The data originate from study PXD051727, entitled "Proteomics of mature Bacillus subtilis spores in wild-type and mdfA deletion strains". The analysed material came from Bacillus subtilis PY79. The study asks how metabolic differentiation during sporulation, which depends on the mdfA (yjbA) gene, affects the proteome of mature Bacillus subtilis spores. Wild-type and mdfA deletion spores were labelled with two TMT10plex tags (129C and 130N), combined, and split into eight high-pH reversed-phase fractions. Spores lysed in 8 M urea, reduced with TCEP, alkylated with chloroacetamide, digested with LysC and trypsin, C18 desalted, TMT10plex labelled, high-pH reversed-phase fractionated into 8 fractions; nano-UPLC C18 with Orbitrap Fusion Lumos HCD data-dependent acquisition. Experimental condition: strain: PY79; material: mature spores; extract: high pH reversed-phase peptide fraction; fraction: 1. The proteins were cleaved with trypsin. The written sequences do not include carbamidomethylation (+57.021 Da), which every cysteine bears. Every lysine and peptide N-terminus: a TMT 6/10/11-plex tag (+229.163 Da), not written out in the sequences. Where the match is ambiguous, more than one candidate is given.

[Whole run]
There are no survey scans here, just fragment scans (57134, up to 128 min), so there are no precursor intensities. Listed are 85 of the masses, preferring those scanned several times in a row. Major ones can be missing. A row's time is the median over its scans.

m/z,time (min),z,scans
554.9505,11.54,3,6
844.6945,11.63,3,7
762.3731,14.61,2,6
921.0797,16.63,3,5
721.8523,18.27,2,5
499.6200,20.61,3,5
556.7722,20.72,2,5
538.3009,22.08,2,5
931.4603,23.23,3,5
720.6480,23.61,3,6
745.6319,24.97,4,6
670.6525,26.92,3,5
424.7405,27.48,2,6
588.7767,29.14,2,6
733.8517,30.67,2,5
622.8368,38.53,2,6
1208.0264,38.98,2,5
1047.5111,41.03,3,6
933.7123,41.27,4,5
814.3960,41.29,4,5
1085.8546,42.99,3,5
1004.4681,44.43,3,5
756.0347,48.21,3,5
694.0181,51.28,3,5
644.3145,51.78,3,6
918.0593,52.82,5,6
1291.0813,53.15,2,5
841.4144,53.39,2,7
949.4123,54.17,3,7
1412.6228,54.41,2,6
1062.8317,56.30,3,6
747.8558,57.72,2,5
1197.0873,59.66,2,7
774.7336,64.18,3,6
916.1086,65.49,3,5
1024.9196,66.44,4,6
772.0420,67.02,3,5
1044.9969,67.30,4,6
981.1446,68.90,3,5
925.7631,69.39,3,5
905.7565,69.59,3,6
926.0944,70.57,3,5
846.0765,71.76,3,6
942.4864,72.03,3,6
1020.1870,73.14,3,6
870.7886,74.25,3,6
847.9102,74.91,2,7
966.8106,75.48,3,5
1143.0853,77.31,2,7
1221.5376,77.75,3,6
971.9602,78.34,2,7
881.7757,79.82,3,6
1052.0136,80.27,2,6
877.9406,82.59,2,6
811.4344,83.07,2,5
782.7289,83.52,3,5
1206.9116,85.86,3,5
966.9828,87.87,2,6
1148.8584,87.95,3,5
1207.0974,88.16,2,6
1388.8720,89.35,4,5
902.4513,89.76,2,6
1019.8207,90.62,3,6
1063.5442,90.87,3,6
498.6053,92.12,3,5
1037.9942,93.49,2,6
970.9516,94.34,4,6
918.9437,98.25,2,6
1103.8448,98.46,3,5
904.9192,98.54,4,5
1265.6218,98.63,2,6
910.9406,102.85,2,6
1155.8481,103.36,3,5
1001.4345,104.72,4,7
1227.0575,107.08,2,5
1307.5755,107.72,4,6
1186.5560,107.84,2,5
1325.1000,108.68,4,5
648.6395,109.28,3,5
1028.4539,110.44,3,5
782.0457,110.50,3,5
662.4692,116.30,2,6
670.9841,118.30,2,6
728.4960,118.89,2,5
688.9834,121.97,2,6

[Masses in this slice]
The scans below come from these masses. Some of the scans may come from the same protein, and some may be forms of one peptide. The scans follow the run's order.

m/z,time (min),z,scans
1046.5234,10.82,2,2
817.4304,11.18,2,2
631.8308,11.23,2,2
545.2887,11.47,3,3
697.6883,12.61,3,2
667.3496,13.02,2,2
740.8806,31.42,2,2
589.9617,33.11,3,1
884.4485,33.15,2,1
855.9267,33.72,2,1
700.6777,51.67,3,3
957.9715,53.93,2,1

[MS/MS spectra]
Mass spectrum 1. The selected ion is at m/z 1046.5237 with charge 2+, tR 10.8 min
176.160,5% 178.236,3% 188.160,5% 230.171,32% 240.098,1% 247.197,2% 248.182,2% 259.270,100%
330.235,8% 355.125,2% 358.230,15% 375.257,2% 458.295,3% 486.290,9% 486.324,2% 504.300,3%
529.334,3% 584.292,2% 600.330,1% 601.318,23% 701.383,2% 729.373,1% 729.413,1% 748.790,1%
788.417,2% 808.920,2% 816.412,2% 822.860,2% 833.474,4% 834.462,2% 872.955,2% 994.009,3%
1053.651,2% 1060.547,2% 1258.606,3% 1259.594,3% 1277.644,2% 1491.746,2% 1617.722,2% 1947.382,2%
Labelled peaks: whole tag 230.171; a1 330.235; b1 358.230; a2 458.295; b2 486.290; b3-NH3 584.292; b3 601.318; a4 701.383; b4 729.373; int QN[Deamidated]KQ 729.413; a5 788.417; b10++ 808.920; b5 816.412; y5 833.474; b11++ 872.955; b13++ 994.009; y9-H2O 1258.606; b9 1259.594; y11 1491.746
Leading candidate: QQN[Deamidated]QSAEQN[Deamidated]KQQNS
Confidence in the match: 85%
Next best: QQN[Deamidated]QSAEQ[Deamidated]NKQQNS - 10%

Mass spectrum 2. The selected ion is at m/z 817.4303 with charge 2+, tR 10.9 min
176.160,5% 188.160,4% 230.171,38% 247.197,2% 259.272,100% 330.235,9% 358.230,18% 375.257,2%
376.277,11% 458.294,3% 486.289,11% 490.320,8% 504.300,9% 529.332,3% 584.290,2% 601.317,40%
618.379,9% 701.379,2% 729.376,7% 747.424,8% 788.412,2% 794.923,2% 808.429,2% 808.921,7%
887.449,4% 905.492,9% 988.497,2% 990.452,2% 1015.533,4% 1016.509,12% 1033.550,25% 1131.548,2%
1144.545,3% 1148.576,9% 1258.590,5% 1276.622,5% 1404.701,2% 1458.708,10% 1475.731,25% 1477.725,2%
Against scan 1, the neutral mass is about 458.19 Da lighter. The peaks in common include scan 1's b1, b2, b3 and b4. Moved by the same mass: that scan's y11 to 1033.550 (y7 here).
Labelled peaks: whole tag 230.171; a1 330.235; b1 358.230; y1 376.277; a2 458.294; b2 486.289; y2 490.320; b3-NH3 584.290; b3 601.317; y3 618.379; a4 701.379; b4 729.376; y4 747.424; prec-H2O++ 808.429; prec-NH3++ 808.921; b6 887.449; y6 905.492; y7-H2O 1015.533; y7 1033.550; y8-NH3 1131.548; b8 1144.545; y8 1148.576; b9 1258.590
Leading candidate: QQN[Deamidated]QSAEQNK
Confidence in the match: 99%
Next best: none found

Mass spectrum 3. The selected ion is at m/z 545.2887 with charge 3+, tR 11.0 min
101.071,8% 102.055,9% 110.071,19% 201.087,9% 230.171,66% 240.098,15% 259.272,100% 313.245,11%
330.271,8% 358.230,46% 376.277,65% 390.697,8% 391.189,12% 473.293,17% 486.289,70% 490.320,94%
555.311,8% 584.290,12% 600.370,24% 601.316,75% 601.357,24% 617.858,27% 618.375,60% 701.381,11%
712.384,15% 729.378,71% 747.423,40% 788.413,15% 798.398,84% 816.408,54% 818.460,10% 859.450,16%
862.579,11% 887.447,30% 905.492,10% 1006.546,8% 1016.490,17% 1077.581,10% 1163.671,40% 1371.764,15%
Same neutral mass as scan 2, in a different charge state and at about the same time. Recurring here: that scan's b3, b4, b6, y1, y2, y3, y4 and y6.
Labelled peaks: immonium Q 101.071; immonium E 102.055; int AE 201.087; whole tag 230.171; b1 358.230; y1 376.277; y2-NH3 473.293; b2 486.289; y2 490.320; b3-NH3 584.290; y3-H2O 600.370; b3 601.316; y3-NH3 601.357; y3 618.375; a4 701.381; b4 729.378; y4 747.423; a5 788.413; b5-H2O 798.398; b5 816.408; y5 818.460; a6 859.450; b6 887.447; y6 905.492; b7 1016.490
Leading candidate: QQN[Deamidated]QSAEQNK
Confidence in the match: 99%
Next best: none found

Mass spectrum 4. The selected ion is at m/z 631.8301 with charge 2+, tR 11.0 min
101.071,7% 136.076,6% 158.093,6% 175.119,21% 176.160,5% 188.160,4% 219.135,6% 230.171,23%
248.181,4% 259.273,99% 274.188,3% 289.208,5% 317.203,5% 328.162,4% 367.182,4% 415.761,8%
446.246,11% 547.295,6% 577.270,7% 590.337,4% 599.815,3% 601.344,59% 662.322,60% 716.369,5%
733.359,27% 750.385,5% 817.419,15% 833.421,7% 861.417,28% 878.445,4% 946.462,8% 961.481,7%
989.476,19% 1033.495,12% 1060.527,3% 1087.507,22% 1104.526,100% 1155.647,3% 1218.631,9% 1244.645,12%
Labelled peaks: immonium Q 101.071; y1-NH3 158.093; y1 175.119; whole tag 230.171; y2 274.188; a1 289.208; b1 317.203; int AQQ 328.162; b2 446.246; b3 547.295; y5 601.344; b4 662.322; y6 716.369; b5 733.359; y7 817.419; a6 833.421; b6 861.417; y8 946.462; a7 961.481; b7 989.476
Leading candidate: SETDAQQVR
Confidence in the match: 99%
Next best: none found

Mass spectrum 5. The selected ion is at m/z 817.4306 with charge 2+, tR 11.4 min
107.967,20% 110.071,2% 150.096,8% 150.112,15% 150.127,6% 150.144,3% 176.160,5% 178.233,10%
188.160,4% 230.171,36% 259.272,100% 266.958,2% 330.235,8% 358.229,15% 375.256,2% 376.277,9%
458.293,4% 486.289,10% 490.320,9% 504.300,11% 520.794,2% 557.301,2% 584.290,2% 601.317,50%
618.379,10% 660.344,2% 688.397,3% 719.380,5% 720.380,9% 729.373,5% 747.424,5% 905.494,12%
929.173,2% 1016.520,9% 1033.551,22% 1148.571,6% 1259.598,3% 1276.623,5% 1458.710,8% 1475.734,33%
The same precursor as scan 2. Recurring here: that scan's b4, y1, y2, y3, y4, y6, y7 and y8.
Labelled peaks: whole tag 230.171; a1 330.235; b1 358.229; y1 376.277; a2 458.293; b2 486.289; y2 490.320; b3-NH3 584.290; b3 601.317; y3 618.379; b4 729.373; y4 747.424; y6 905.494; y7-NH3 1016.520; y7 1033.551; y8 1148.571; y9-NH3 1259.598
Leading candidate: QQN[Deamidated]QSAEQNK
Confidence in the match: 99%
Next best: none found

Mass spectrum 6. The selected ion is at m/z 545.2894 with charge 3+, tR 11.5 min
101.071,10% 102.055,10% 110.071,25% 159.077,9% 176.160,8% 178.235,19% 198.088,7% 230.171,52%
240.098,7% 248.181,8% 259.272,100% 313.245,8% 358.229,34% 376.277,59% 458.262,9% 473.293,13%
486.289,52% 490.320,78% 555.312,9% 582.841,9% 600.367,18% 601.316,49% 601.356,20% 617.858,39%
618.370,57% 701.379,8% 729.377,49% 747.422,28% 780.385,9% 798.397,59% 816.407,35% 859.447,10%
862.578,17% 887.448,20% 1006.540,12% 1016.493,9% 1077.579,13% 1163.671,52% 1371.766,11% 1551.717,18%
The same neutral mass as scan 5, at another charge and at about the same time. Shared peaks include that scan's b1, b2, b3, b4, y1, y2 and y4.
Labelled peaks: immonium Q 101.071; immonium E 102.055; int SA 159.077; whole tag 230.171; b1 358.229; y1 376.277; y2-NH3 473.293; b2 486.289; y2 490.320; y3-H2O 600.367; b3 601.316; y3-NH3 601.356; a4 701.379; b4 729.377; y4 747.422; b5-H2O 798.397; b5 816.407; a6 859.447; b6 887.448; b7 1016.493
Leading candidate: QQN[Deamidated]QSAEQNK
Confidence in the match: 99%
Next best: none found

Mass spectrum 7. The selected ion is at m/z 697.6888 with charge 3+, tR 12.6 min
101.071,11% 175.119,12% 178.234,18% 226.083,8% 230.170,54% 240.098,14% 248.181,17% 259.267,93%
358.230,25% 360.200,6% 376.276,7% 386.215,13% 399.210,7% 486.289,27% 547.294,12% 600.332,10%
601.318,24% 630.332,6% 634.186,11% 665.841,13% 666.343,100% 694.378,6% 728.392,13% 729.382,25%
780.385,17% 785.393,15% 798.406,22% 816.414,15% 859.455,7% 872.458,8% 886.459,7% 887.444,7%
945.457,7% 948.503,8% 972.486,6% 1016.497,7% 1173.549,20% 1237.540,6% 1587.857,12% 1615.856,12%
Against scan 1, this peptide measures about 0.99 Da lighter. The peaks in common include scan 1's b1, b2, b3, b4 and b5. Shifted by that mass, divided by the ion's charge: scan 1's b11++ to 872.458.
Labelled peaks: immonium Q 101.071; whole tag 230.170; b1 358.230; b2 486.289; b3 601.318; b4 729.382; b5-H2O 798.406; b5 816.414; a6 859.455; b11++ 872.458; b6 887.444; b7 1016.497; a10 1587.857; b10 1615.856
Leading candidate: QQN[Deamidated]QSAEQNKQQNS
Confidence in the match: 70%
Next best: QQNQ[Deamidated]SAEQNKQQNS - 15%; QQNQSAEQN[Deamidated]KQQNS - 10%

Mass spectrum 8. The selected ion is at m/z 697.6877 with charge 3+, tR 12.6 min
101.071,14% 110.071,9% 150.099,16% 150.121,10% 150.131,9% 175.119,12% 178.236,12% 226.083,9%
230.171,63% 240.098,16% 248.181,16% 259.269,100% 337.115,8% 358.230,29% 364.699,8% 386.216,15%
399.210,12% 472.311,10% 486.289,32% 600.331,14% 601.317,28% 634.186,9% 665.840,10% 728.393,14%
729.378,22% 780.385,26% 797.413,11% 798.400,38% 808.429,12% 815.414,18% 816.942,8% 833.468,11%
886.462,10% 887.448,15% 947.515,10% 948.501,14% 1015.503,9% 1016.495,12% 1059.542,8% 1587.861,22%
Against scan 1, the neutral mass is about 0.99 Da lighter. Recurring here: that scan's b1, b2 and y5. Shifted by that mass, divided by the ion's charge: scan 1's b3 to 600.331, b4 to 728.393, b5 to 815.414, b10++ to 808.429.
Labelled peaks: immonium Q 101.071; whole tag 230.171; b1 358.230; b2 486.289; b3 600.331; b4 728.393; b5-H2O 797.413; b5-NH3 798.400; b10++ 808.429; b5 815.414; y5 833.468; b6 886.462; y6 948.501; b7 1015.503; y7-NH3 1059.542
Leading candidate: QQNQSAEQN[Deamidated]KQQNS
Confidence in the match: 90%
Next best: QQNQSAEQ[Deamidated]NKQQNS - 10%

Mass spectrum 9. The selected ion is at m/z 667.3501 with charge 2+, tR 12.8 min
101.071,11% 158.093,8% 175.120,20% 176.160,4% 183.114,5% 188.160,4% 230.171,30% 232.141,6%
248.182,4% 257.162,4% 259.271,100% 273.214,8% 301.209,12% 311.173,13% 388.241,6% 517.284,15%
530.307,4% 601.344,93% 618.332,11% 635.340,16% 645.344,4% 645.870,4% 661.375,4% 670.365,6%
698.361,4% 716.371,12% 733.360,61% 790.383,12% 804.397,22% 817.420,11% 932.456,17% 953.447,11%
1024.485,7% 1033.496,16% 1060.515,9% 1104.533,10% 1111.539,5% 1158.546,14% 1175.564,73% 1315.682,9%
Against scan 4, this peptide measures about 71.04 Da heavier. Shared peaks include scan 4's y1, y5, y6 and y7. Shifted by that mass: that scan's b1 to 388.241 (b2 here), b2 to 517.284 (b3 here), b3 to 618.332 (b4 here), b4 to 733.360 (b5 here), b5 to 804.397 (b6 here).
Labelled peaks: immonium Q 101.071; y1-NH3 158.093; y1 175.120; whole tag 230.171; y2-NH3 257.162; a1 273.214; b1 301.209; b2 388.241; b3 517.284; y4 530.307; y5 601.344; b4 618.332; y6-H2O 698.361; y6 716.371; b5 733.360; b6 804.397; y7 817.420; b7 932.456; y9 1033.496; b8 1060.515
Leading candidate: ASETDAQQVR
Confidence in the match: 99%
Next best: none found

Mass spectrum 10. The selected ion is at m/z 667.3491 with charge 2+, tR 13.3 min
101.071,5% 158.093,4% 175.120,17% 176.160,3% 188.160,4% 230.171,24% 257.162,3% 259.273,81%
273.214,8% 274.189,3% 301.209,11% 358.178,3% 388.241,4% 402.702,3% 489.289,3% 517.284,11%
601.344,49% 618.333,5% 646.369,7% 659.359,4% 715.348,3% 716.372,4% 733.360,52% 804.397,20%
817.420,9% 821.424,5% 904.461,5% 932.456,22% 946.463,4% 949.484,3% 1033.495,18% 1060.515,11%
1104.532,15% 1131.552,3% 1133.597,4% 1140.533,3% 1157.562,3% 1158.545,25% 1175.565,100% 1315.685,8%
Same precursor as scan 9. Recurring here: that scan's b6, b7, b8, y1, y5, y6, y7 and y9.
Labelled peaks: immonium Q 101.071; y1-NH3 158.093; y1 175.120; whole tag 230.171; y2-NH3 257.162; a1 273.214; y2 274.189; b1 301.209; b2 388.241; a3 489.289; b3 517.284; y5 601.344; b4 618.333; b5-H2O 715.348; y6 716.372; b5 733.360; b6 804.397; y7 817.420; a7 904.461; b7 932.456; y8 946.463; y9 1033.495; b8 1060.515
Leading candidate: ASETDAQQVR
Confidence in the match: 99%
Next best: none found

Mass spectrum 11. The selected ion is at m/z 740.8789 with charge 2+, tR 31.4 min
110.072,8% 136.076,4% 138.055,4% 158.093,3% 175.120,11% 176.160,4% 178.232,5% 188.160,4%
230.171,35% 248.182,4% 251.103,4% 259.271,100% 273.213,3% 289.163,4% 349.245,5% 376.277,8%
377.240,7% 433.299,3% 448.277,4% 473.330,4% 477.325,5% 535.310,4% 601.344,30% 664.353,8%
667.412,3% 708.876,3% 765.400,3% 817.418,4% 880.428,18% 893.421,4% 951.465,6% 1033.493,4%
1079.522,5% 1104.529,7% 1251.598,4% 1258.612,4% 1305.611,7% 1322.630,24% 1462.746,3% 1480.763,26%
Against scan 9, the neutral mass is about 147.06 Da heavier. Shared peaks include scan 9's y1, y5, y7 and y9. Shifted by that mass: scan 9's b1 to 448.277 (b2 here), b2 to 535.310 (b3 here), b3 to 664.353 (b4 here), b4 to 765.400 (b5 here), b5 to 880.428 (b6 here).
Labelled peaks: y1-NH3 158.093; y1 175.120; whole tag 230.171; a1 349.245; b1 377.240; b2 448.277; b3 535.310; y5 601.344; b4 664.353; b5 765.400; y7 817.418; b6 880.428; b7 951.465; y9 1033.493; b8 1079.522; y10 1104.529; prec 1480.763
Leading candidate: FASETDAQQVR
Confidence in the match: 99%
Next best: none found

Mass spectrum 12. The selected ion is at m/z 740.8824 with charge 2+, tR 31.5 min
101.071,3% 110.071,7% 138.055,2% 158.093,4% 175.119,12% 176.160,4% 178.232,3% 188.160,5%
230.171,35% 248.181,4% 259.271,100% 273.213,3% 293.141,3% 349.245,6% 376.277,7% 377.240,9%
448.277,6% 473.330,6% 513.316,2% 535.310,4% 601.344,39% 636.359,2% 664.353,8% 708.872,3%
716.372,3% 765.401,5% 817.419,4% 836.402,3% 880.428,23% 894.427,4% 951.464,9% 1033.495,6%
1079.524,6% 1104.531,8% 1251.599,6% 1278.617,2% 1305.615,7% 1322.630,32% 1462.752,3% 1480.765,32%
Same precursor as scan 11 and at about the same time. Shared peaks include that scan's b6, b7, b8, y1, y5, y7, y9 and y10.
Labelled peaks: immonium Q 101.071; y1-NH3 158.093; y1 175.119; whole tag 230.171; a1 349.245; b1 377.240; b2 448.277; b3 535.310; y5 601.344; a4 636.359; b4 664.353; y6 716.372; b5 765.401; y7 817.419; b6 880.428; b7 951.464; y9 1033.495; b8 1079.524; y10 1104.531; prec 1480.765
Leading candidate: FASETDAQQVR
Confidence in the match: 99%
Next best: none found

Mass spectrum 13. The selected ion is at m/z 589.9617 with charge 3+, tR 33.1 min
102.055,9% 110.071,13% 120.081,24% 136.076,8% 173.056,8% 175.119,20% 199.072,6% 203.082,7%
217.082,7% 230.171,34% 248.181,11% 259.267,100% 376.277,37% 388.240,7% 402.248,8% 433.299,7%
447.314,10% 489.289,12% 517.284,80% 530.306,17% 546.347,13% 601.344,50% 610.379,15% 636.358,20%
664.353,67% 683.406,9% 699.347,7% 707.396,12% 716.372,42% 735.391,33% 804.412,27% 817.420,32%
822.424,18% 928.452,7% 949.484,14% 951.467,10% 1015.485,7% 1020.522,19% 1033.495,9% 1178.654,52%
Compared with scan 12, the neutral mass is about 287.11 Da heavier. Recurring here: that scan's y1, y5, y6, y7 and y9. Shifted by that mass: scan 12's b1 to 664.353 (b4 here), b2 to 735.391 (b5 here), b3 to 822.424 (b6 here), b4 to 951.467 (b7 here).
Labelled peaks: immonium E 102.055; immonium F 120.081; y1 175.119; int SE-H2O 199.072; int SE 217.082; whole tag 230.171; b2 388.240; y3 402.248; a3 489.289; b3 517.284; y4 530.306; y5 601.344; a4 636.358; b4 664.353; y6-NH3 699.347; a5 707.396; y6 716.372; b5 735.391; b6-H2O 804.412; y7 817.420; b6 822.424; y8-H2O 928.452; b7 951.467; y9-H2O 1015.485; y9 1033.495
Leading candidate: GTEFASETDAQQVR
Confidence in the match: 99%
Next best: none found

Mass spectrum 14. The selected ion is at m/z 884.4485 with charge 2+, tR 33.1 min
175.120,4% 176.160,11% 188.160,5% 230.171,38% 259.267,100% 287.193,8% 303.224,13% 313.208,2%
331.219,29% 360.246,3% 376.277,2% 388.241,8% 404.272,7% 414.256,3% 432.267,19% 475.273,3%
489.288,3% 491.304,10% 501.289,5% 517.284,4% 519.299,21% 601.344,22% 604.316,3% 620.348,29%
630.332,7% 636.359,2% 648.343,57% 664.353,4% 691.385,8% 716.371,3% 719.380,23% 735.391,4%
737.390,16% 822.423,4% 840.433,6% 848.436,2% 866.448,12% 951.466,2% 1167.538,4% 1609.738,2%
Same neutral mass as scan 13, in a different charge state and at about the same time. Recurring here: scan 13's b3, b4, b5, b6, b7, y1, y5 and y6.
Labelled peaks: y1 175.120; whole tag 230.171; b1 287.193; a2 360.246; b2 388.241; a3 489.288; b3 517.284; y5 601.344; a4 636.359; b4 664.353; y6 716.371; b5 735.391; b6 822.423; b7 951.466; b9 1167.538
Leading candidate: GTEFASETDAQQVR
Confidence in the match: 90%
Next best: none found

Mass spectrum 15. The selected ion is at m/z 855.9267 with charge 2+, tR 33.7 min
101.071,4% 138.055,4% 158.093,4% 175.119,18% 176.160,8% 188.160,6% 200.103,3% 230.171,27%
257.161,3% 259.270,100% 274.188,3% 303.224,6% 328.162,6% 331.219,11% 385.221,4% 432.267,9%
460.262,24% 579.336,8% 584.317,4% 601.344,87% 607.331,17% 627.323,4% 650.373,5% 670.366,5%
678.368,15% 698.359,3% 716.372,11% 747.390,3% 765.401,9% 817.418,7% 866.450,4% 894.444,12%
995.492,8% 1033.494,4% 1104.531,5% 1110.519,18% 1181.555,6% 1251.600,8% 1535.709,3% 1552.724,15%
Compared with scan 13, this peptide measures about 57.02 Da lighter. Shared peaks include scan 13's y1, y5, y6, y7 and y9. Shifted by that mass: that scan's b2 to 331.219 (b1 here), b3 to 460.262 (b2 here), b4 to 607.331 (b3 here), b5 to 678.368 (b4 here), b6 to 765.401 (b5 here).
Labelled peaks: immonium Q 101.071; y1-NH3 158.093; y1 175.119; int AQ 200.103; whole tag 230.171; y2-NH3 257.161; y2 274.188; a1 303.224; int AQQ 328.162; b1 331.219; y3-NH3 385.221; a2 432.267; b2 460.262; a3 579.336; y5-NH3 584.317; y5 601.344; b3 607.331; a4 650.373; b4 678.368; y6-H2O 698.359; y6 716.372; b5-H2O 747.390; b5 765.401; y7 817.418; a6 866.450; b6 894.444; b7 995.492; y9 1033.494; y10 1104.531; b8 1110.519; b9 1181.555; y11 1251.600
Leading candidate: TEFASETDAQQVR
Confidence in the match: 99%
Next best: none found

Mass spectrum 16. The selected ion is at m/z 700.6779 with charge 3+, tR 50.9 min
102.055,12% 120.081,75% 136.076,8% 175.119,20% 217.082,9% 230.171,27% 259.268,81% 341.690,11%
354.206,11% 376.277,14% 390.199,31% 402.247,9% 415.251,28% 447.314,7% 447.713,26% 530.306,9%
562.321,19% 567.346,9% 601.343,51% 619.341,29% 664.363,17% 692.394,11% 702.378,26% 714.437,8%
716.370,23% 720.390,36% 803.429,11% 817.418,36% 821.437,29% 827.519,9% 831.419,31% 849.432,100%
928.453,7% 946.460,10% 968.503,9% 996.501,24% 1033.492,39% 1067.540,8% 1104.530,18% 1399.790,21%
Relative to scan 14, this peptide measures about 332.13 Da heavier. Shared peaks include that scan's y1, y5 and y6. Shifted by that mass: that scan's b3 to 849.432 (b6 here), b4 to 996.501 (b7 here), b5 to 1067.540 (b8 here).
Labelled peaks: immonium E 102.055; immonium F 120.081; y1 175.119; int SE 217.082; whole tag 230.171; y3 402.247; b2 415.251; y4 530.306; b3 562.321; y5 601.343; b4 619.341; a5 692.394; b5-H2O 702.378; y6 716.370; b5 720.390; y7 817.418; a6 821.437; b6-H2O 831.419; b6 849.432; y8-H2O 928.453; y8 946.460; a7 968.503; b7 996.501; y9 1033.492; b8 1067.540; y10 1104.530
Leading candidate: GQFGTEFASETDAQQVR
Confidence in the match: 99%
Next best: none found

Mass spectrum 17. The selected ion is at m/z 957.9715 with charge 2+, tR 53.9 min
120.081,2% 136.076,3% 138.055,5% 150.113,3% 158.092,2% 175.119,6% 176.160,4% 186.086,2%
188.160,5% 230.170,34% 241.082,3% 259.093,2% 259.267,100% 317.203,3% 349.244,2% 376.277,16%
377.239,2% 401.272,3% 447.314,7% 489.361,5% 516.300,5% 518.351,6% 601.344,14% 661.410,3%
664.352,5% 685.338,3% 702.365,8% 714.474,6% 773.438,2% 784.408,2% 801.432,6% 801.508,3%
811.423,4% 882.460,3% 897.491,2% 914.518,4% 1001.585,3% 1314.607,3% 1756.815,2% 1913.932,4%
Compared with scan 14, the neutral mass is about 147.05 Da heavier. The peaks in common include scan 14's y1 and y5. Moved by the same mass: scan 14's b9 to 1314.607 (b10 here).
Labelled peaks: immonium F 120.081; y1-NH3 158.092; y1 175.119; whole tag 230.170; a1 349.244; b1 377.239; y5 601.344; b4 664.352; b5 811.423; b6 882.460; b10 1314.607
Leading candidate: FGTEFASETDAQQVR
Confidence in the match: 90%
Next best: none found

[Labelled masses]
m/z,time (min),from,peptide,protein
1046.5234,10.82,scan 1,QQN[Deamidated]QSAEQN[Deamidated]KQQNS (site uncertain),sspE (or a close relative)
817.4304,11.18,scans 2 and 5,QQN[Deamidated]QSAEQNK,sspE (or a close relative)
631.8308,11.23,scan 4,SETDAQQVR,sspE (or a close relative)
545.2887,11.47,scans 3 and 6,QQN[Deamidated]QSAEQNK,sspE (or a close relative)
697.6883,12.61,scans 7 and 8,QQNQSAEQN[Deamidated]KQQNS (site uncertain),sspE (or a close relative)
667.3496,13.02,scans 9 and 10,ASETDAQQVR,sspE (or a close relative)
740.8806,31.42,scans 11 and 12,FASETDAQQVR,sspE (or a close relative)
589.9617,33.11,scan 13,GTEFASETDAQQVR,sspE (or a close relative)
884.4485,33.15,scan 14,GTEFASETDAQQVR,sspE (or a close relative)
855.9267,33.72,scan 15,TEFASETDAQQVR,sspE (or a close relative)
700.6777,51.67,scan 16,GQFGTEFASETDAQQVR,sspE (or a close relative)
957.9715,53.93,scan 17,FGTEFASETDAQQVR,sspE (or a close relative)

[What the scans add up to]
- Scans 1, 2, 3, 4, 5, 6, 7, 8, 9, 10, 11, 12, 13, 14, 15, 16 and 17: 9 peptides of Small, acid-soluble spore protein gamma-type (sspE, P07784). These scans cover residues 54-84 of its 84 residues. Each could also come from a close relative.